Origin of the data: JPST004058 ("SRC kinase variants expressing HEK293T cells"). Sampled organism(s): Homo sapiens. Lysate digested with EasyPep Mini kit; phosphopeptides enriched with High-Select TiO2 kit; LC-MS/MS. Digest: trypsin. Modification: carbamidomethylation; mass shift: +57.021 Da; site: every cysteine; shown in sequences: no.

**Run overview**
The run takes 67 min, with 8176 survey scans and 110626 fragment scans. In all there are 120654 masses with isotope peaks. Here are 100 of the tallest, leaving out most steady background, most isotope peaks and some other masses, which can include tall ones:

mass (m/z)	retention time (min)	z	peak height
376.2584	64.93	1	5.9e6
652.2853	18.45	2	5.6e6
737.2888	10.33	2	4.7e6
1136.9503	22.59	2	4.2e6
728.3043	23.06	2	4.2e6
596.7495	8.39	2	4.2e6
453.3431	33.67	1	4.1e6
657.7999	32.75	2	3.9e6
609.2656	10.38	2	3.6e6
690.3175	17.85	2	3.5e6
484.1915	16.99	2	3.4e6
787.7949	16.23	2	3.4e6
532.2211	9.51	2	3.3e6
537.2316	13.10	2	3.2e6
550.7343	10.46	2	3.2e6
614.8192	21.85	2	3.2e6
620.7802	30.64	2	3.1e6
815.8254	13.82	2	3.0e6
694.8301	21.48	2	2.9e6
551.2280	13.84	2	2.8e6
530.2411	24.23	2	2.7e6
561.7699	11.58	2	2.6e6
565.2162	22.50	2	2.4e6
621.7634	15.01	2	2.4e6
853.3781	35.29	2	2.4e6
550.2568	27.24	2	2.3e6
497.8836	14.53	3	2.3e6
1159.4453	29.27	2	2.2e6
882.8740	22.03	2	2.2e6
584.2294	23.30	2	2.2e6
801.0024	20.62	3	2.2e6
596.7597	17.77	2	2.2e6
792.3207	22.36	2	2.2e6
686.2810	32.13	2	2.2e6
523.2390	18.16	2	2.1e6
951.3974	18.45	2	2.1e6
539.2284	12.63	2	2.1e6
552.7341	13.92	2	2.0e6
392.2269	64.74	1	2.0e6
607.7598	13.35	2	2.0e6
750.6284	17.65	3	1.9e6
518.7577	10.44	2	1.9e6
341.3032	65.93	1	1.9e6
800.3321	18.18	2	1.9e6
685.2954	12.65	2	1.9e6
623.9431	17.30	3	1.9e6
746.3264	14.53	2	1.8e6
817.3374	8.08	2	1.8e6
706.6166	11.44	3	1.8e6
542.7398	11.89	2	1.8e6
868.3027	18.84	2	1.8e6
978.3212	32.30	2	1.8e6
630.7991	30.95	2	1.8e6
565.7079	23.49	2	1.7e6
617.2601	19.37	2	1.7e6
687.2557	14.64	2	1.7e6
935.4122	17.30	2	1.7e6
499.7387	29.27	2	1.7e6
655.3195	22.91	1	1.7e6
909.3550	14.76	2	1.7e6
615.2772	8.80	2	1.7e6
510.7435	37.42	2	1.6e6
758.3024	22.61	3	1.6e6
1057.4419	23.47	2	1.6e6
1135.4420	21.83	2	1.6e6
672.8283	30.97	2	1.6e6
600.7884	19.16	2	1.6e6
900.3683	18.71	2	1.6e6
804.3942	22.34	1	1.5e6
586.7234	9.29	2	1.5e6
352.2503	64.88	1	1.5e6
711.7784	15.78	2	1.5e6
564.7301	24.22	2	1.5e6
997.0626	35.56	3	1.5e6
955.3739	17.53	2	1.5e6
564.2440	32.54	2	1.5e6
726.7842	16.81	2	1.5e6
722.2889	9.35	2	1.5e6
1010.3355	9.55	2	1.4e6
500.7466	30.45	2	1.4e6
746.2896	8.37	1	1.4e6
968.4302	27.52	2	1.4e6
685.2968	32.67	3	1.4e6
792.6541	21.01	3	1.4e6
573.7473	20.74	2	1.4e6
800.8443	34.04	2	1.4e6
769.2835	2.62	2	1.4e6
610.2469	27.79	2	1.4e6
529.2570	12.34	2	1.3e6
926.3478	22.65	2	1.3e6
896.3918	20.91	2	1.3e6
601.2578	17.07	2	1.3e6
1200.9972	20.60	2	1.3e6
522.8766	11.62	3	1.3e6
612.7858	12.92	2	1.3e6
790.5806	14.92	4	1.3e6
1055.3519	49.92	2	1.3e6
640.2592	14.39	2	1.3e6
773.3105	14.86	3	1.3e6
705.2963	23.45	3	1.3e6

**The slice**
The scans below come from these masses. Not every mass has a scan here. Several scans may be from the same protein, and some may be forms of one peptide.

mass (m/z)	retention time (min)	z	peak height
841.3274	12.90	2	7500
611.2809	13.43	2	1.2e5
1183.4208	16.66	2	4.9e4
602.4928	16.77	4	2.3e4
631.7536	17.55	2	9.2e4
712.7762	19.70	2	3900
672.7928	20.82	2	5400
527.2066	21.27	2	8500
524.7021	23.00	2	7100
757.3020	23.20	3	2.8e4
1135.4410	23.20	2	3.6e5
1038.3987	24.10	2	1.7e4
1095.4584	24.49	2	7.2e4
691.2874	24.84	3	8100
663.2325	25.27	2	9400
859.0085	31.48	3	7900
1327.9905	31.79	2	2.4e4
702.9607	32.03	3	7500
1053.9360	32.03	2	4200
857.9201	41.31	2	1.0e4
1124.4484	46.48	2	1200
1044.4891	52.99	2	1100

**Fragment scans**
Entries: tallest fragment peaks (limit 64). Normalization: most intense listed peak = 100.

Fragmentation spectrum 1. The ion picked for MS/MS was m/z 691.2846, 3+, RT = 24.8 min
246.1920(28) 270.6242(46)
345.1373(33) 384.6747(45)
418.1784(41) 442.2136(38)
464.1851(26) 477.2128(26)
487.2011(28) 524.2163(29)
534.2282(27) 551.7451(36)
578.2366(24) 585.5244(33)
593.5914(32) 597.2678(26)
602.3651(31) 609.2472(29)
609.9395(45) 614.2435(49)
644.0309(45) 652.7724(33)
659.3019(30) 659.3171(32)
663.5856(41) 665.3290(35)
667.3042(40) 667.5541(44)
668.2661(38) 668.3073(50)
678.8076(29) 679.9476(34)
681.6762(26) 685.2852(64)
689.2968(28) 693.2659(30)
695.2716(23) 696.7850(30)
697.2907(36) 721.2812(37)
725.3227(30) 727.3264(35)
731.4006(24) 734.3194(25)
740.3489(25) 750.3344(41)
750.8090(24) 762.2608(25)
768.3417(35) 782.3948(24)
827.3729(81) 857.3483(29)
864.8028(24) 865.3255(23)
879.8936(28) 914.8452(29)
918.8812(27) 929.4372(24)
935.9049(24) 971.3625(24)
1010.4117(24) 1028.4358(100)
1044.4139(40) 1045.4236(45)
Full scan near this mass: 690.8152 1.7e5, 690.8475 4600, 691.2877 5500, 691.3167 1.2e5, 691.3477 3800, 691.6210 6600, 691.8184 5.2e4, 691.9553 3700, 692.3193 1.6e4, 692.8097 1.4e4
Leading candidate: AMHQAQTMEGCSS[Phospho]PMVVK
Assignment confidence: likely, 80%
Could also be: AMHQAQTMEGCS[Phospho]SPMVVK (long shot, 10%)
Assignments, assuming the first: 740.3489 = y6, 827.3729 = y7, 1044.4139 = y9, 667.3042 = b6, 768.3417 = b7, 384.6747 = b7 2+, 1028.4358 = b9, 578.2366 = y10-H2O 2+, 750.3344 = b7-H2O, 1010.4117 = b9-H2O, 534.2282 = b10-H2O 2+, 614.2435 = b11-H2O 2+, 685.2852 = p-H2O 3+, 1045.4236 = y9 M+1

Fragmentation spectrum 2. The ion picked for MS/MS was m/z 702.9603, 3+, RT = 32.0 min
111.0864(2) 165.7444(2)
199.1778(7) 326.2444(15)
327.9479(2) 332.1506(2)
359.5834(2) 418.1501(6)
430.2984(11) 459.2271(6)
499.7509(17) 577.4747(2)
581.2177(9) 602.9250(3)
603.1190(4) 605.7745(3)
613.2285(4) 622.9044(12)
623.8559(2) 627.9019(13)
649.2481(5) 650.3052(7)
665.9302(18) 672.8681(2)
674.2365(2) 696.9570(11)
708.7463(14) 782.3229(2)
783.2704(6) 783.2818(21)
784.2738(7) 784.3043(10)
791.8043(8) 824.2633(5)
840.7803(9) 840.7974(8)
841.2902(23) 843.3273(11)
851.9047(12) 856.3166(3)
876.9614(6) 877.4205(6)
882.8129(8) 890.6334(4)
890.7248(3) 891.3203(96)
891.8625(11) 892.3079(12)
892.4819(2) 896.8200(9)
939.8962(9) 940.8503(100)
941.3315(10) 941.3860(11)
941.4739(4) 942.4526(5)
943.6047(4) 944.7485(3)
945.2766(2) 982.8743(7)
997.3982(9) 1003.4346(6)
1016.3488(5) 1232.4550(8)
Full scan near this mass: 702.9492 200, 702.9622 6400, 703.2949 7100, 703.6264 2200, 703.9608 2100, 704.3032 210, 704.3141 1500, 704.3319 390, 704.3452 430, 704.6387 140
Leading candidate: LLVTDMSDAEQY[Phospho]RSY[Phospho]R
Assignment confidence: likely, 75%
Could also be: LLVTDMSDAEQYRS[Phospho]Y[Phospho]R (long shot, 20%)
Assignments, assuming the first: 418.1501 = y2, 581.2177 = y7 2+, 1232.4550 = y8, 674.2365 = y9 2+, 783.2818 = y11 2+, 840.7974 = y12 2+, 891.3203 = y13 2+, 940.8503 = y14 2+, 997.3982 = y15 2+, 326.2444 = b3, 708.7463 = y10-H2O 2+, 882.8129 = y13-NH3 2+, 199.1778 = a2, 696.9570 = p-H2O 3+

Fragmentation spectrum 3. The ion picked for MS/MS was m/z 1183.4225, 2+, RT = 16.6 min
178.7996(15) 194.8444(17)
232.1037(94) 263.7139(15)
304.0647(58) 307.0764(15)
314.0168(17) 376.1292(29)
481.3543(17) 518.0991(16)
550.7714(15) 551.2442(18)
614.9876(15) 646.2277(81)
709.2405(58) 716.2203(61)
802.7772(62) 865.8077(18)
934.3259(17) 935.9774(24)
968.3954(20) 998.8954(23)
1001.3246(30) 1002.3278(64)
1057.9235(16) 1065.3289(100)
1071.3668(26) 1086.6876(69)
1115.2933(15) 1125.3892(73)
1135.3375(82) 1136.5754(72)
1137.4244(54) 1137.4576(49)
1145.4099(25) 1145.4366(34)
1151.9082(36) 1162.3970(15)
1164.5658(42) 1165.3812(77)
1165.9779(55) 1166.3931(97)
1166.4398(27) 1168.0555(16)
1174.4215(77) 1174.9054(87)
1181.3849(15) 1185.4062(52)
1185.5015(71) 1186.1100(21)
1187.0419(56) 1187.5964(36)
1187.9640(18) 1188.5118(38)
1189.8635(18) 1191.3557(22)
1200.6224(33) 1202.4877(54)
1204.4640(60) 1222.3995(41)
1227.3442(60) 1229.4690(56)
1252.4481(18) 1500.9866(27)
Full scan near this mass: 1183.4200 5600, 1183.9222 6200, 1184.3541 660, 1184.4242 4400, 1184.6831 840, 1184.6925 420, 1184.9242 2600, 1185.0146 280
Leading candidate: NM[Oxidation]GGPY[Phospho]GGGNYGPGGSGGSGGY[Phospho]GGR
Assignment confidence: likely, 70%
Could also be: NM[Oxidation]GGPYGGGNY[Phospho]GPGGSGGSGGY[Phospho]GGR (long shot, 15%)
Assignments, assuming the first: 646.2277 = y6, 934.3259 = y10, 1145.4366 = y13, 376.1292 = b4, 716.2203 = b6, 1001.3246 = b10, 1174.4215 = p-H2O 2+, 1174.9054 = p-NH3 2+

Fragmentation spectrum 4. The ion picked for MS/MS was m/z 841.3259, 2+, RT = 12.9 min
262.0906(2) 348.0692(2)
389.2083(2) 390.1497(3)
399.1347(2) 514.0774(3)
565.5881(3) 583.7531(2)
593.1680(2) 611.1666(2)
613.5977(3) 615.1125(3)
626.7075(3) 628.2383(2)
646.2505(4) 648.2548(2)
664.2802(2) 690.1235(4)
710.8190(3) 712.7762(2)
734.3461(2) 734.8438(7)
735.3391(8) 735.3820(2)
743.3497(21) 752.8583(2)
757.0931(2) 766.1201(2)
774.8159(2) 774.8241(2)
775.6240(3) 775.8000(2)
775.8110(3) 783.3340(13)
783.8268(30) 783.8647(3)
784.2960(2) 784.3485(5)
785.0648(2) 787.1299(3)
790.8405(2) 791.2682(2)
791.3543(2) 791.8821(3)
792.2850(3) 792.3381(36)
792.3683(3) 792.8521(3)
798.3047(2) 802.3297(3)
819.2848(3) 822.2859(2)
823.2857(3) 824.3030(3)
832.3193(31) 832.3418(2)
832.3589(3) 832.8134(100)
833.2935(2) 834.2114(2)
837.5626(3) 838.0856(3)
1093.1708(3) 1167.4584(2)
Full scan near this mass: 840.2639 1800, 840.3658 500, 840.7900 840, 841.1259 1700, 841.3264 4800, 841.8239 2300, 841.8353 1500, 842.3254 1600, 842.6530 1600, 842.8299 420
Leading candidate: QEMQEVQS[Phospho]SRS[Phospho]GR
Assignment confidence: toss-up, 45%
Could also be: QEMQEVQSS[Phospho]RS[Phospho]GR (long shot, 30%); QEMQEVQS[Phospho]S[Phospho]RSGR (long shot, 15%)
Assignments, assuming the first: 399.1347 = y3, 712.7762 = y11 2+, 646.2505 = b5, 791.2682 = y6-H2O, 628.2383 = b5-H2O, 792.3381 = p-H3PO4 2+, 832.3193 = p-H2O 2+, 832.8134 = p-NH3 2+

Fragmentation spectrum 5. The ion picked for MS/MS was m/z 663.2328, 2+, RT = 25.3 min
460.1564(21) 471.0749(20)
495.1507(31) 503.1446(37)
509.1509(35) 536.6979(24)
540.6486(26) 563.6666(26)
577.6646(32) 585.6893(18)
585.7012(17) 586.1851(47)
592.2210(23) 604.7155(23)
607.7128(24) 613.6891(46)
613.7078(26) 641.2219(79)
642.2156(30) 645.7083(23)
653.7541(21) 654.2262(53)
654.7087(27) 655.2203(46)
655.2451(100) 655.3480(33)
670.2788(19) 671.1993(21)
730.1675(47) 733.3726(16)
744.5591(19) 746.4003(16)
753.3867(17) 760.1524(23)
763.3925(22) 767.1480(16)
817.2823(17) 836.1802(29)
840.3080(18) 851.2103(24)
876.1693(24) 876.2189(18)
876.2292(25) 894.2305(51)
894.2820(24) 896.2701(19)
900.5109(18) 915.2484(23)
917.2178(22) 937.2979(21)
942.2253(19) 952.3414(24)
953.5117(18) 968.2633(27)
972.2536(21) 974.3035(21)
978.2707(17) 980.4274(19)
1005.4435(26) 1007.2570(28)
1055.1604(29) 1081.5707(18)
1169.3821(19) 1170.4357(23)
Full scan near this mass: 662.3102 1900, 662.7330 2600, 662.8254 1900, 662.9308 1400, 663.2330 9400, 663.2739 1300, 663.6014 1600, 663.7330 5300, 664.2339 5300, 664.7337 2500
Leading candidate: unknown

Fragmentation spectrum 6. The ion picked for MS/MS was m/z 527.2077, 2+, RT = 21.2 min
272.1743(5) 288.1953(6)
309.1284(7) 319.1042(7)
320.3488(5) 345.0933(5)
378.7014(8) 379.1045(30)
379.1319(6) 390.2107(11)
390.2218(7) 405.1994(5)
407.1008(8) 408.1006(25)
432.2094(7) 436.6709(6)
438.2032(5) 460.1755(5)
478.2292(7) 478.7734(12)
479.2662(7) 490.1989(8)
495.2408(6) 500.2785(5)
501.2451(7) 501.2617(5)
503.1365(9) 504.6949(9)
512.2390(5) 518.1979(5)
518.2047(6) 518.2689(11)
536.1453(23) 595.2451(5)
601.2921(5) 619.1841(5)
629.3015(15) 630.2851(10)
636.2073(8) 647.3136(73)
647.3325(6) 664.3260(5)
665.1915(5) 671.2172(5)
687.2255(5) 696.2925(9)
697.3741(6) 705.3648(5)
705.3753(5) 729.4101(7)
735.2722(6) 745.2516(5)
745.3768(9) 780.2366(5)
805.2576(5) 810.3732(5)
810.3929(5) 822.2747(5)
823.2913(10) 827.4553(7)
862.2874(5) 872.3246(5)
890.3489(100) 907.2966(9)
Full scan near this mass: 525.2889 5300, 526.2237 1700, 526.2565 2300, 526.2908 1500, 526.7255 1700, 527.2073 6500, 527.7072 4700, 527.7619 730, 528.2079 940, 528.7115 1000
Leading candidate: YY[Phospho]EQWGK
Assignment confidence: likely, 65%
Could also be: Y[Phospho]YEQWGK (long shot, 35%)
Assignments, assuming the first: 390.2107 = y3, 518.2689 = y4, 647.3136 = y5, 890.3489 = y6, 407.1008 = b2, 536.1453 = b3, 907.2966 = b6, 501.2451 = y4-NH3, 629.3015 = y5-H2O, 630.2851 = y5-NH3, 872.3246 = y6-H2O, 436.6709 = y6-H2O 2+, 379.1045 = a2, 518.2047 = p-H2O 2+

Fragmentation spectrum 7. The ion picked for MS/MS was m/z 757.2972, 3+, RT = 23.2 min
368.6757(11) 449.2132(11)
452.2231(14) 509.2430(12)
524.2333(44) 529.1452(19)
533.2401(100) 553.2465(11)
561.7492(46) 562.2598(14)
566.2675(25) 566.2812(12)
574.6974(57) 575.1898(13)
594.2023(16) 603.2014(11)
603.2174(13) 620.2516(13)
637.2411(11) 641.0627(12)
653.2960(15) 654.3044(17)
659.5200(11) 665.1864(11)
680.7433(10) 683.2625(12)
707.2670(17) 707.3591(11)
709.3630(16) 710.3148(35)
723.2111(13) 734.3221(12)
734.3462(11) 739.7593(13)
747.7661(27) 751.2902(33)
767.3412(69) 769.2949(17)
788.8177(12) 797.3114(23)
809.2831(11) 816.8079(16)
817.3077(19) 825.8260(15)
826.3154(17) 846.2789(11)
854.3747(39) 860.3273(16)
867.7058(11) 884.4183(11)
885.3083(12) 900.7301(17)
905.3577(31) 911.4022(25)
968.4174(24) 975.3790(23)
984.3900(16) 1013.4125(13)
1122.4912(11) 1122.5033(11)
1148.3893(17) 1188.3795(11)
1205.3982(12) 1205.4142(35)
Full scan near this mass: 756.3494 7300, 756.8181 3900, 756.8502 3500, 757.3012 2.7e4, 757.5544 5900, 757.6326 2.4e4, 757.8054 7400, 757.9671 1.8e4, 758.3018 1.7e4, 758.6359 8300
Leading candidate: NMGGPYGGGNY[Phospho]GPGGSGGSGGYGGR
Assignment confidence: near certain, 99%
Could also be: nothing close
Assignments: 452.2231 = y4, 509.2430 = y5, 566.2675 = y6, 653.2960 = y7, 710.3148 = y8, 767.3412 = y9, 854.3747 = y10, 911.4022 = y11, 968.4174 = y12, 533.2401 = y13 2+, 1122.4912 = y14, 561.7492 = y14 2+, 683.2625 = y15 2+, 797.3114 = y18 2+, 825.8260 = y19 2+, 984.3900 = y22 2+, 620.2516 = b6, 905.3577 = b10, 1148.3893 = b11, 1205.4142 = b12, 524.2333 = y13-H2O 2+, 553.2465 = y14-NH3 2+, 816.8079 = y19-H2O 2+, 817.3077 = y19-NH3 2+, 975.3790 = y22-H2O 2+, 603.2174 = b6-NH3, 1188.3795 = b12-NH3, 751.2902 = p-H2O 3+

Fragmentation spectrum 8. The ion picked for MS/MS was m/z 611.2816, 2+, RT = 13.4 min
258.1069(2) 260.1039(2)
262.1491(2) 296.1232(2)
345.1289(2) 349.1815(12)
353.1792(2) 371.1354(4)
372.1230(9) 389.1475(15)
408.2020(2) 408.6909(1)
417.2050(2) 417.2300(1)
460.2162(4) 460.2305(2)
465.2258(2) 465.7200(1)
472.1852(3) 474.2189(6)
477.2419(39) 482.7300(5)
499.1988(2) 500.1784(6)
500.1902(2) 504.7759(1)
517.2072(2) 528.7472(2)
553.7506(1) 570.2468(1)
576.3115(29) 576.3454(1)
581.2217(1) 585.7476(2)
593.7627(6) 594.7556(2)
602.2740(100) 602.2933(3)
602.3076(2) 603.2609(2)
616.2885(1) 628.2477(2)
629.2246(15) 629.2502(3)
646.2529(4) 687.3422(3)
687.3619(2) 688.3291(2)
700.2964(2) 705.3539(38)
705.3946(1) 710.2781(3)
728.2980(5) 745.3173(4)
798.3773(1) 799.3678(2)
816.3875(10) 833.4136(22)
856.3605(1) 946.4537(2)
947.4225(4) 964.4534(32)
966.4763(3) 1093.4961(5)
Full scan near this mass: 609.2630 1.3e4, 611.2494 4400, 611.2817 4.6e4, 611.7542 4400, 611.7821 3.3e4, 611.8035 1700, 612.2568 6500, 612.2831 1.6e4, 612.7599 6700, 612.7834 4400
Leading candidate: QEMQEVQSSR
Assignment confidence: near certain, 99%
Could also be: nothing close
Assignments: 262.1491 = y2, 349.1815 = y3, 477.2419 = y4, 576.3115 = y5, 705.3539 = y6, 353.1792 = y6 2+, 833.4136 = y7, 417.2050 = y7 2+, 964.4534 = y8, 482.7300 = y8 2+, 1093.4961 = y9, 258.1069 = b2, 389.1475 = b3, 517.2072 = b4, 646.2529 = b5, 745.3173 = b6, 460.2162 = y4-NH3, 687.3422 = y6-H2O, 688.3291 = y6-NH3, 816.3875 = y7-NH3, 408.2020 = y7-H2O 2+, 408.6909 = y7-NH3 2+, 946.4537 = y8-H2O, 947.4225 = y8-NH3, 474.2189 = y8-NH3 2+, 371.1354 = b3-H2O, 372.1230 = b3-NH3, 499.1988 = b4-H2O, 500.1784 = b4-NH3, 628.2477 = b5-H2O, 629.2246 = b5-NH3, 728.2980 = b6-NH3, 856.3605 = b7-NH3, 602.2740 = p-H2O 2+, 260.1039 = internal-MQ

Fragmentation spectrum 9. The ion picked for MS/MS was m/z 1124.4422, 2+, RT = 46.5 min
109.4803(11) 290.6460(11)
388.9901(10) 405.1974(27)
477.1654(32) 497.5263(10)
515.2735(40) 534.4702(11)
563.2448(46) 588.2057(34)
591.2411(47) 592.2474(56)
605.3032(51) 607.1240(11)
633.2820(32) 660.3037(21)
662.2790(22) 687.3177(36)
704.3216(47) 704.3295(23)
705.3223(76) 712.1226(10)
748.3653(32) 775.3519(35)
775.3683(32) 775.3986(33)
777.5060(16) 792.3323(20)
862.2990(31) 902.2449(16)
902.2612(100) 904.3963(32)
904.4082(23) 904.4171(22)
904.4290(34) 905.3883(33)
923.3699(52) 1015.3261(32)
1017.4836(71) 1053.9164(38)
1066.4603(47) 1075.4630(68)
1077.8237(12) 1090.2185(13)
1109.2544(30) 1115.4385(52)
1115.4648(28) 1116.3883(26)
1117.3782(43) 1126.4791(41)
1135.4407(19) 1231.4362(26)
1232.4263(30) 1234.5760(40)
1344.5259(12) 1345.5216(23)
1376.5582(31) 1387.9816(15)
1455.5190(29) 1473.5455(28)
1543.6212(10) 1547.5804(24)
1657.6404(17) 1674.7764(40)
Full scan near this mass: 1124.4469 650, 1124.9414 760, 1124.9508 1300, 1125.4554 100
Leading candidate: AAFDDAIAELDTLSEES[Phospho]Y[Phospho]K
Assignment confidence: toss-up, 60%
Could also be: AAFDDAIAELDTLS[Phospho]EESY[Phospho]K (long shot, 20%); AAFDDAIAELDTLS[Phospho]EES[Phospho]YK (long shot, 10%)
Assignments, assuming the first: 902.2612 = y6, 1015.3261 = y7, 1116.3883 = y8, 1231.4362 = y9, 1344.5259 = y10, 1473.5455 = y11, 1657.6404 = y13, 591.2411 = b6, 704.3216 = b7, 775.3683 = b8, 904.4082 = b9, 1017.4836 = b10, 588.2057 = y4-H3PO4, 1455.5190 = y11-H2O, 563.2448 = a6, 1075.4630 = p-H3PO4 2+, 1115.4385 = p-H2O 2+

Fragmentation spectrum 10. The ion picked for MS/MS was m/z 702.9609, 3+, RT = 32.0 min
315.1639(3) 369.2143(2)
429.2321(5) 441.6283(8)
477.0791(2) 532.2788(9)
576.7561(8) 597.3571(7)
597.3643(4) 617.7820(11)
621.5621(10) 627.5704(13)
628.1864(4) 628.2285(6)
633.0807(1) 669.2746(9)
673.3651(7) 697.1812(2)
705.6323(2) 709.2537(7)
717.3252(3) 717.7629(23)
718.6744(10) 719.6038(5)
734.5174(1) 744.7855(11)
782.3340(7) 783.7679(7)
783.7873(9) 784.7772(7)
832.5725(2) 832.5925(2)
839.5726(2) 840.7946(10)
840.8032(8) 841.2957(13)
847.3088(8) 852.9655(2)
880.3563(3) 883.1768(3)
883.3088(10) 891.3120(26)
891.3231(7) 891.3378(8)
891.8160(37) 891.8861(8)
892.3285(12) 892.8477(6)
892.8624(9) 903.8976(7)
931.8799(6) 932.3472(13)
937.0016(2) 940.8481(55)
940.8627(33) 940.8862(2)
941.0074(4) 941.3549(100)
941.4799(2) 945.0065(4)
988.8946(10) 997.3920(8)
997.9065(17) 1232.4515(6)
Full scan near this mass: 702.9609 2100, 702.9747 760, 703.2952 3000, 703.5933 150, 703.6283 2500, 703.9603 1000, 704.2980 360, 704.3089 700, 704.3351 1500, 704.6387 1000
Leading candidate: LLVTDMSDAEQY[Phospho]RSY[Phospho]R
Assignment confidence: very likely, 85%
Could also be: nothing close
Assignments: 1232.4515 = y8, 717.7629 = y10 2+, 840.7946 = y12 2+, 891.3120 = y13 2+, 940.8481 = y14 2+, 627.5704 = y14 3+, 997.3920 = y15 2+, 673.3651 = b6, 709.2537 = y10-NH3 2+, 932.3472 = y14-NH3 2+, 988.8946 = y15-NH3 2+, 429.2321 = internal-LVTD, 841.2957 = y12 2+ M+1, 891.8160 = y13 2+ M+1

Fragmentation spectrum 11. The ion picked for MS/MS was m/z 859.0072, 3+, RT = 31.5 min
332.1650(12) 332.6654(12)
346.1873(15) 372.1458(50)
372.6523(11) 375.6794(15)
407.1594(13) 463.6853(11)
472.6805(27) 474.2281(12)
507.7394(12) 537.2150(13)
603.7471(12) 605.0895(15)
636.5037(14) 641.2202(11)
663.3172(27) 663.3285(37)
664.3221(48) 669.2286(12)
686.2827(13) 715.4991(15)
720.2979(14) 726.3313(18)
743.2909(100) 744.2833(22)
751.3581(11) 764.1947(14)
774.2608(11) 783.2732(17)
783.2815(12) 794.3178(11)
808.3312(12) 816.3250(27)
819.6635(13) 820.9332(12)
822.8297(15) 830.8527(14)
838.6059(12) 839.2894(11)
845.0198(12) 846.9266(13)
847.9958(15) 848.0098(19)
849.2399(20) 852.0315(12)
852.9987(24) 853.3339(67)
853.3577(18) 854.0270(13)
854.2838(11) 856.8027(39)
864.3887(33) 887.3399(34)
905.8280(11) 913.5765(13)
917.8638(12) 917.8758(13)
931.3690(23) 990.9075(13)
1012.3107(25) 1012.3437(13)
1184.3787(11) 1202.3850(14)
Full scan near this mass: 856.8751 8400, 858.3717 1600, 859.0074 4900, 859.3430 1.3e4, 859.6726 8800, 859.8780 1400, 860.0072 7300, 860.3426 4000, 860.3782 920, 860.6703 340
Leading candidate: GFGDGYNGYGGGPGGGNFGGSPGY[Phospho]GGGR
Assignment confidence: toss-up, 55%
Could also be: nothing close
Assignments: 346.1873 = y4, 743.2909 = y7, 372.1458 = y7 2+, 887.3399 = y9, 472.6805 = y10 2+, 794.3178 = y18 2+, 822.8297 = y19 2+, 931.3690 = b9, 463.6853 = y10-H2O 2+, 537.2150 = y11-H2O 2+, 852.9987 = p-H2O 3+, 853.3339 = p-NH3 3+

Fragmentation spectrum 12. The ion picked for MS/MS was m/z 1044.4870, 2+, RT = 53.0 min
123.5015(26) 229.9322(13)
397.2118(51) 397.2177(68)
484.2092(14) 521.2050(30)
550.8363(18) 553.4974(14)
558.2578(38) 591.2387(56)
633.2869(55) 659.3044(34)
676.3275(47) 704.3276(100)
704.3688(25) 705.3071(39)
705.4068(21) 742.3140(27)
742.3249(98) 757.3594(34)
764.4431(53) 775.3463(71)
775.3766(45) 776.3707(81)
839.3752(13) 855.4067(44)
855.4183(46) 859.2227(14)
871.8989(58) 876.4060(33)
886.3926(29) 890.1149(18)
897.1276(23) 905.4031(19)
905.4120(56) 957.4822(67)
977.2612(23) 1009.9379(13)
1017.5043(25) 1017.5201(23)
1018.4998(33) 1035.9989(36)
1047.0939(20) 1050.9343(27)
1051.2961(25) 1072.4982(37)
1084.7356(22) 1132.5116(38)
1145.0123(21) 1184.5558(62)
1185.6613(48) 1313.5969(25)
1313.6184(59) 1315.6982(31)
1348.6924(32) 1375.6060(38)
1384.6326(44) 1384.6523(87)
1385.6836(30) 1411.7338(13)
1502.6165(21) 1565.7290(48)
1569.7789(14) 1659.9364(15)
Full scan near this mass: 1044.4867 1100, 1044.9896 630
Leading candidate: AAFDDAIAELDTLSEESYK
Assignment confidence: near certain, 99%
Could also be: nothing close
Assignments: 397.2118 = y3, 742.3249 = y6, 855.4067 = y7, 1184.5558 = y10, 1313.6184 = y11, 1384.6523 = y12, 591.2387 = b6, 704.3276 = b7, 775.3766 = b8, 1017.5043 = b10, 1132.5116 = b11, 776.3707 = y14-NH3 2+, 757.3594 = b8-H2O, 886.3926 = b9-H2O, 676.3275 = a7

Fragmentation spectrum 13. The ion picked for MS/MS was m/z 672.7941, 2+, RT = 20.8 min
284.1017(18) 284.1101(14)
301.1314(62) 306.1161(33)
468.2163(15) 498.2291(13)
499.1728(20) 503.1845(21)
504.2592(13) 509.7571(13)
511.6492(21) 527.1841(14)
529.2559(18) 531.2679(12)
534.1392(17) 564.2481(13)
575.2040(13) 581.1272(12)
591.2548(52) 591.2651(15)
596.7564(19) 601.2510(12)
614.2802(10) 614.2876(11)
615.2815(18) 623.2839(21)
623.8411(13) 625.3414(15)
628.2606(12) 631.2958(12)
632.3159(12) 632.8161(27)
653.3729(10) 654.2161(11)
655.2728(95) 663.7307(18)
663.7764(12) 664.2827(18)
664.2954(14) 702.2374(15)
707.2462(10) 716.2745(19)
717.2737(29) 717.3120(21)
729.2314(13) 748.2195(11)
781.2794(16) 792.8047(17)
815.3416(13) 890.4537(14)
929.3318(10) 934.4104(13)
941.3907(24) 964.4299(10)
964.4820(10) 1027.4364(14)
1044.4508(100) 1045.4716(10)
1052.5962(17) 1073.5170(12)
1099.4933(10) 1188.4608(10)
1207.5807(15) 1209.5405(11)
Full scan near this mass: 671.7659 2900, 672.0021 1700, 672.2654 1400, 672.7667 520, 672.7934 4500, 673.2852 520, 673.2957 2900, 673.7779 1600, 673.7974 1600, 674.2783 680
Leading candidate: YHGY[Phospho]QLVDGGR
Assignment confidence: very likely, 90%
Could also be: nothing close
Assignments: 1044.4508 = y9, 591.2548 = y10 2+, 301.1314 = b2, 729.2314 = b5, 941.3907 = b7, 1027.4364 = y9-NH3, 663.7764 = p-H2O 2+, 664.2827 = p-NH3 2+

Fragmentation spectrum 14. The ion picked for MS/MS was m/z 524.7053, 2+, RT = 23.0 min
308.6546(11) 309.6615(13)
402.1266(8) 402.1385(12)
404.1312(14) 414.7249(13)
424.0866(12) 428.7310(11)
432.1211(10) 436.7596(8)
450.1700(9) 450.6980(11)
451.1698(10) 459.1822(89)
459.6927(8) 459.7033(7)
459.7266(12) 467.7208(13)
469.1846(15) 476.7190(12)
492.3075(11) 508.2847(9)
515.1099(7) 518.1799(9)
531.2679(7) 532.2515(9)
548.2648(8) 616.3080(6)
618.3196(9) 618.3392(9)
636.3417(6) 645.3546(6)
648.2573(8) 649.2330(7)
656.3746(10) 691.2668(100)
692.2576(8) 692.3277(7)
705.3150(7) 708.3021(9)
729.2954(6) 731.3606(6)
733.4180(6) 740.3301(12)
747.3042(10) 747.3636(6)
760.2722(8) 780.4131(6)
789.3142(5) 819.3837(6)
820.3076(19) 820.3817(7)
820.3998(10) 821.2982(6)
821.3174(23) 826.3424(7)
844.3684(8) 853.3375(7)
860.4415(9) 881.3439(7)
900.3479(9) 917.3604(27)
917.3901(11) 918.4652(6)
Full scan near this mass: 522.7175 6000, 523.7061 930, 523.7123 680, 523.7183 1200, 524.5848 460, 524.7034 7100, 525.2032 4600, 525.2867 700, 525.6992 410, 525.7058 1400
Leading candidate: MPECY[Phospho]IR
Assignment confidence: near certain, 99%
Could also be: nothing close
Assignments: 691.2668 = y4, 820.3076 = y5, 917.3604 = y6, 459.1822 = y6 2+, 518.1799 = b4, 402.1385 = y5-NH3 2+, 900.3479 = y6-NH3, 450.1700 = y6-H2O 2+

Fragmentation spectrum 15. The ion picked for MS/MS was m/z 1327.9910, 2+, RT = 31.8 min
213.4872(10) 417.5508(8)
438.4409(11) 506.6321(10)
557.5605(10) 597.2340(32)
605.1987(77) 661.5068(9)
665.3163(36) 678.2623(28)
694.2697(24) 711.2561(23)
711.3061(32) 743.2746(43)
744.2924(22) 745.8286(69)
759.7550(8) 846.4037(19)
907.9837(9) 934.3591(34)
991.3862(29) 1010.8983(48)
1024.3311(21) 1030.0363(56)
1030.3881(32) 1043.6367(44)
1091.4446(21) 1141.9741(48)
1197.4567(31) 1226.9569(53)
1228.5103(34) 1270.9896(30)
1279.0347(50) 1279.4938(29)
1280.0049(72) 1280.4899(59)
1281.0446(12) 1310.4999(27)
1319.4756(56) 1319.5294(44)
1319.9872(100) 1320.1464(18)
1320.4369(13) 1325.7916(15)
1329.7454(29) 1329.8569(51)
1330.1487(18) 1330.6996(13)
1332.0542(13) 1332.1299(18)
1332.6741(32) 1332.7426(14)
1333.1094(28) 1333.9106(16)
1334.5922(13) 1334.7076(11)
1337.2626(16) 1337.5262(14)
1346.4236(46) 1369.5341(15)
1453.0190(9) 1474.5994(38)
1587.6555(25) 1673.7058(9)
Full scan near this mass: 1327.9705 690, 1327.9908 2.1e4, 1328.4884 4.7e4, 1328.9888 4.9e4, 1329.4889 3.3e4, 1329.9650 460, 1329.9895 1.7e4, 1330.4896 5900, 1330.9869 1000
Leading candidate: GFGDGYNGY[Phospho]GGGPGGGNFGGSPGY[Phospho]GGGR
Assignment confidence: long shot, 25%
Could also be: GFGDGY[Phospho]NGYGGGPGGGNFGGSPGY[Phospho]GGGR (long shot, 15%); GFGDGYNGY[Phospho]GGGPGGGNFGGS[Phospho]PGYGGGR (long shot, 10%); GFGDGY[Phospho]NGYGGGPGGGNFGGS[Phospho]PGYGGGR (long shot, 5%)
Assignments, assuming the first: 1091.4446 = y11, 1319.5294 = y14, 1587.6555 = y18, 1197.4567 = y25 2+, 597.2340 = b6, 1279.0347 = p-H3PO4 2+, 1319.4756 = p-NH3 2+, 1319.9872 = p-NH3 2+ M+1

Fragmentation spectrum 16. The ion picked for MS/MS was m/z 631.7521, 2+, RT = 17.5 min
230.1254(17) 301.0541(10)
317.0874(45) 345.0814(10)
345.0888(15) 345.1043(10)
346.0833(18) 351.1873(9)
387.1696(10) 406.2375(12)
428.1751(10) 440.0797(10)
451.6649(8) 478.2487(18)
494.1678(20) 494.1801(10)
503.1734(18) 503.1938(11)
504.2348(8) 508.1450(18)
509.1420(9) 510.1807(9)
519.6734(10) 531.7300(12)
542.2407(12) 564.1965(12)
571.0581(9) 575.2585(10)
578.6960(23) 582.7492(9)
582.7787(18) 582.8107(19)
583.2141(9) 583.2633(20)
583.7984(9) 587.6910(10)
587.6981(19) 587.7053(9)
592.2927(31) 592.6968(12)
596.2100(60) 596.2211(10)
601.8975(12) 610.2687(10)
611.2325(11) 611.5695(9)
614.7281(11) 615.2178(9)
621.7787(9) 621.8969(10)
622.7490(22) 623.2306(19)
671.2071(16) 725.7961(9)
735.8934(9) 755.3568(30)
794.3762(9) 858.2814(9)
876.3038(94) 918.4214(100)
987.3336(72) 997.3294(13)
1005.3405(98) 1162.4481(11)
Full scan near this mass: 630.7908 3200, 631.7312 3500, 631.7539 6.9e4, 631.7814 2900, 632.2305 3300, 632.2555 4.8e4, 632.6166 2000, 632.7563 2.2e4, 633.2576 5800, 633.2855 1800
Leading candidate: TY[Phospho]YYNTETK
Assignment confidence: near certain, 98%
Could also be: nothing close
Assignments: 478.2487 = y4, 592.2927 = y5, 755.3568 = y6, 918.4214 = y7, 345.0814 = b2, 508.1450 = b3, 671.2071 = b4, 575.2585 = y5-NH3, 997.3294 = b7-H2O, 317.0874 = a2, 622.7490 = p-H2O 2+, 623.2306 = p-NH3 2+

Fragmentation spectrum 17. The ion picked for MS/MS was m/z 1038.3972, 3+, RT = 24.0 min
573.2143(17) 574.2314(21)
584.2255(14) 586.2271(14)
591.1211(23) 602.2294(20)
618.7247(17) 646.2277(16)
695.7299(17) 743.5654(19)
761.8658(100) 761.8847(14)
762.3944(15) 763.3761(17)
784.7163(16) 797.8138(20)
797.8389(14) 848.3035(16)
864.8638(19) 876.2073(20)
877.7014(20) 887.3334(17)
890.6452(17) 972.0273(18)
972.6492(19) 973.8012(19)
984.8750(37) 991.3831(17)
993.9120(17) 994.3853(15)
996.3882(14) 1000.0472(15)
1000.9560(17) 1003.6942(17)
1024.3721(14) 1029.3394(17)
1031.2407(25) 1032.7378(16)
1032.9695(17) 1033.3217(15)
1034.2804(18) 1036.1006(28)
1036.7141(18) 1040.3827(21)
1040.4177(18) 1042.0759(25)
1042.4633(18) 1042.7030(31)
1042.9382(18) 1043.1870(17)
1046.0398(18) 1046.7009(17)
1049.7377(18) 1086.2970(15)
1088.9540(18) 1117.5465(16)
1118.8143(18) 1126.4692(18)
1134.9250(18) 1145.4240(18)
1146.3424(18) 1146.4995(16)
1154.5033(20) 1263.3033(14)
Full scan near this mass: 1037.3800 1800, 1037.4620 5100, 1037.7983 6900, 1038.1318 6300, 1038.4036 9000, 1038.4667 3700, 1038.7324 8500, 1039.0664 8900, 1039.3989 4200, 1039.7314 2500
Leading candidate: SGN[Deamidated]FGGSRNMGGPY[Phospho]GGGNYGPGGSGGSGGY[Phospho]GGR
Assignment confidence: long shot, 10%
Could also be: SGNFGGSRN[Deamidated]MGGPY[Phospho]GGGNYGPGGSGGSGGY[Phospho]GGR (long shot, 10%); SGNFGGSRNMGGPY[Phospho]GGGN[Deamidated]YGPGGSGGSGGY[Phospho]GGR (long shot, 5%); SGNFGGSRNMGGPY[Phospho]GGGNYGPGGSGGSGGY[Phospho]GGR selected as M+1 (long shot, 5%)
Assignments, assuming the first: 646.2277 = y6, 1145.4240 = y13, 573.2143 = y13 2+, 1024.3721 = y22 2+, 984.8750 = b20 2+, 991.3831 = b10-H2O, 602.2294 = b13-NH3 2+

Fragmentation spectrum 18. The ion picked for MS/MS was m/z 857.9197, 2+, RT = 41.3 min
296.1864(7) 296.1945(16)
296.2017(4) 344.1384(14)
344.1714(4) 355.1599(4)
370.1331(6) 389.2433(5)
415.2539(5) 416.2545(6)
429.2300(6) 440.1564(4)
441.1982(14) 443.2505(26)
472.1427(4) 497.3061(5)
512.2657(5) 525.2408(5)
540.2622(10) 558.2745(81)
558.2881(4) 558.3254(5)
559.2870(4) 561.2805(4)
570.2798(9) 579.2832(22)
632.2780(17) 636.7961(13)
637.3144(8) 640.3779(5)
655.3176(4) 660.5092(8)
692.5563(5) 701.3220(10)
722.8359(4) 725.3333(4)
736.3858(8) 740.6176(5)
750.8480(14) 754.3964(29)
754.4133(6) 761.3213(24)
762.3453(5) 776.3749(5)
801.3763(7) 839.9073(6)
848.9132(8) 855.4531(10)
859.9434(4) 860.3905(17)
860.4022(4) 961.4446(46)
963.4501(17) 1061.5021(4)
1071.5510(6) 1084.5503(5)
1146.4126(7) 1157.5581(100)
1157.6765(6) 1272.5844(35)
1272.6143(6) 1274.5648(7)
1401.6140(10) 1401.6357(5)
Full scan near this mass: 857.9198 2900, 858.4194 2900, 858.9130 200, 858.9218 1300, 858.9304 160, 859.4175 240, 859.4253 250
Leading candidate: LTVEDPVTVEY[Phospho]ITR
Assignment confidence: near certain, 99%
Could also be: nothing close
Assignments: 389.2433 = y3, 632.2780 = y4, 761.3213 = y5, 860.3905 = y6, 961.4446 = y7, 1157.5581 = y9, 579.2832 = y9 2+, 1272.5844 = y10, 636.7961 = y10 2+, 1401.6357 = y11, 701.3220 = y11 2+, 750.8480 = y12 2+, 801.3763 = y13 2+, 443.2505 = b4, 558.2745 = b5, 754.3964 = b7, 855.4531 = b8, 570.2798 = y9-H2O 2+, 296.1945 = b3-H2O, 540.2622 = b5-H2O, 637.3144 = b6-H2O, 736.3858 = b7-H2O, 415.2539 = a4, 848.9132 = p-H2O 2+, 441.1982 = internal-VEDP

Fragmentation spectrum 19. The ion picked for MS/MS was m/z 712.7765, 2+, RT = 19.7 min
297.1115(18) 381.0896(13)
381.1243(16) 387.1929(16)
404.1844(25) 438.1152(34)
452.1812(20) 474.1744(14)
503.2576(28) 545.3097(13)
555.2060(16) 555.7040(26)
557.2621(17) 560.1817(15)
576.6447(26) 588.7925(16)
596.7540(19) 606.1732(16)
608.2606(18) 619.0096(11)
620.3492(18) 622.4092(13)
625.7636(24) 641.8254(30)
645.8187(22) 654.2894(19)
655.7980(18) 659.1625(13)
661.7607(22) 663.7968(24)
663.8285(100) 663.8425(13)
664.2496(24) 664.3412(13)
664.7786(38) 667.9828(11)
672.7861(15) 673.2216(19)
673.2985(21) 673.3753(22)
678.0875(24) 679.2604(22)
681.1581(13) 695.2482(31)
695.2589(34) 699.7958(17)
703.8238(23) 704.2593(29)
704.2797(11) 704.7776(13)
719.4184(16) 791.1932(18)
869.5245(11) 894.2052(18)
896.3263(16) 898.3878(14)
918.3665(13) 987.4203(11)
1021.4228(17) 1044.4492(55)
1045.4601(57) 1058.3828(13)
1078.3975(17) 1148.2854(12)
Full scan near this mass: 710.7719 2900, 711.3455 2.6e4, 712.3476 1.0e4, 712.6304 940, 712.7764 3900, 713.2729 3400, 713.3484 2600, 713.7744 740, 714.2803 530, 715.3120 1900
Leading candidate: Y[Phospho]HGY[Phospho]QLVDGGR
Assignment confidence: near certain, 99%
Could also be: nothing close
Assignments: 404.1844 = y4, 503.2576 = y5, 987.4203 = y8, 1044.4492 = y9, 381.0896 = b2, 438.1152 = b3, 681.1581 = b4, 791.1932 = b5-H2O, 560.1817 = b8-NH3 2+, 663.7968 = p-H3PO4 2+, 704.2593 = p-NH3 2+, 1045.4601 = y9 M+1

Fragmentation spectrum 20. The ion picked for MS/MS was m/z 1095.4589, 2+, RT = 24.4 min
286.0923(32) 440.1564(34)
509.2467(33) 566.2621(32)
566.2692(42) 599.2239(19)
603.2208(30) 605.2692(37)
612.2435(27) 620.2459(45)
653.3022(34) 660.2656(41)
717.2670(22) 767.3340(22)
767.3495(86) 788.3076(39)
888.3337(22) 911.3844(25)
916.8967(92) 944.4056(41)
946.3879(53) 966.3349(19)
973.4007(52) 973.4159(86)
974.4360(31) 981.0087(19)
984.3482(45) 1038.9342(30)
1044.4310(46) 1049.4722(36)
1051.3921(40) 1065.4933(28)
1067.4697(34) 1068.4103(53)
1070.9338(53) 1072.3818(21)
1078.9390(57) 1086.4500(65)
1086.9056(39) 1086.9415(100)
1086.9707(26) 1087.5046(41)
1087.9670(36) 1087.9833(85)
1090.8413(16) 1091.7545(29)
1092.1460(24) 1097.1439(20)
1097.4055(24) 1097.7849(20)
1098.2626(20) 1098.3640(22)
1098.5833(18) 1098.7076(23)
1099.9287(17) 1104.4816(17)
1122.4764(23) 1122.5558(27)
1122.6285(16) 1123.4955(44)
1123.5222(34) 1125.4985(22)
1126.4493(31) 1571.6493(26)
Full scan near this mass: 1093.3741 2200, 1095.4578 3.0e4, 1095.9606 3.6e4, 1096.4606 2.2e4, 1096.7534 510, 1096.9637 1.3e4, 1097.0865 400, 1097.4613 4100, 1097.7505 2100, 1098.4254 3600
Compared with scan 7, this peptide measures about 79.97 Da lighter. The peaks in common include that scan's b6, y5, y6, y7, y9, y11 and y14. Moved by the same mass, divided by the ion's charge: that scan's b11 to 1068.4103, y22 2+ to 944.4056.
Leading candidate: NMGGPYGGGNYGPGGSGGSGGYGGR
Assignment confidence: very likely, 90%
Could also be: nothing close
Assignments: 509.2467 = y5, 566.2692 = y6, 653.3022 = y7, 767.3495 = y9, 911.3844 = y11, 1122.4764 = y14, 944.4056 = y22 2+, 620.2459 = b6, 1068.4103 = b11, 1104.4816 = y14-H2O, 440.1564 = b5-NH3, 603.2208 = b6-NH3, 717.2670 = b8-NH3, 888.3337 = b10-NH3, 1051.3921 = b11-NH3, 1086.4500 = p-H2O 2+, 1086.9415 = p-NH3 2+

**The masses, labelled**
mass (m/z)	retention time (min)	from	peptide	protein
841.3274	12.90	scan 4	QEMQEVQS[Phospho]SRS[Phospho]GR (site uncertain)	HNRNPA2B1
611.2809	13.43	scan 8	QEMQEVQSSR	HNRNPA2B1
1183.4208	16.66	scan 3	NM[Oxidation]GGPY[Phospho]GGGNYGPGGSGGSGGY[Phospho]GGR (site uncertain)	HNRNPA2B1
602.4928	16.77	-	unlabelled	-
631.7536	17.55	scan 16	TY[Phospho]YYNTETK	PRPF40A
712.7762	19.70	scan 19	Y[Phospho]HGY[Phospho]QLVDGGR	TADA2B
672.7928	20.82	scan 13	YHGY[Phospho]QLVDGGR	TADA2B
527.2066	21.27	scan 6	YY[Phospho]EQWGK (site uncertain)	HNRNPA2B1
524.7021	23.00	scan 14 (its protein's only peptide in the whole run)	MPECY[Phospho]IR	LSM4 (rests on one peptide)
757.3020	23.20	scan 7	NMGGPYGGGNY[Phospho]GPGGSGGSGGYGGR	HNRNPA2B1
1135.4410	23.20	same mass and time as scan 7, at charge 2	NMGGPYGGGNY[Phospho]GPGGSGGSGGYGGR	HNRNPA2B1
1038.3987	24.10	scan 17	SGN[Deamidated]FGGSRNMGGPY[Phospho]GGGNYGPGGSGGSGGY[Phospho]GGR (only a guess)	HNRNPA2B1, if the peptide is right
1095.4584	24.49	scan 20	NMGGPYGGGNYGPGGSGGSGGYGGR	HNRNPA2B1
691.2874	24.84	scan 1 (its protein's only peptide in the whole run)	AMHQAQTMEGCSS[Phospho]PMVVK (site uncertain)	CELF1 (rests on one peptide)
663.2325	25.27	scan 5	unlabelled	-
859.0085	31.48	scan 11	GFGDGYNGYGGGPGGGNFGGSPGY[Phospho]GGGR (uncertain)	HNRNPA2B1, if the peptide is right
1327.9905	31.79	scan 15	GFGDGYNGY[Phospho]GGGPGGGNFGGSPGY[Phospho]GGGR (only a guess)	HNRNPA2B1, if the peptide is right
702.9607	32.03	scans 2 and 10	LLVTDMSDAEQY[Phospho]RSY[Phospho]R	HAT1
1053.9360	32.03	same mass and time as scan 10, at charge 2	LLVTDMSDAEQY[Phospho]RSY[Phospho]R	HAT1
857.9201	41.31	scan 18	LTVEDPVTVEY[Phospho]ITR	PSMA7 (or a close relative)
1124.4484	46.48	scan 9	AAFDDAIAELDTLSEES[Phospho]Y[Phospho]K (site uncertain)	YWHAE
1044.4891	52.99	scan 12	AAFDDAIAELDTLSEESYK	YWHAE

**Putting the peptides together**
- Scans 3, 4, 6, 7, 8 and 20: 4 peptides of Heterogeneous nuclear ribonucleoproteins A2/B1 (HNRNPA2B1, P22626). These scans cover residues 40-46, 191-203 and 326-350 of its 353 residues. Scans 11, 15 and 17 may belong here too.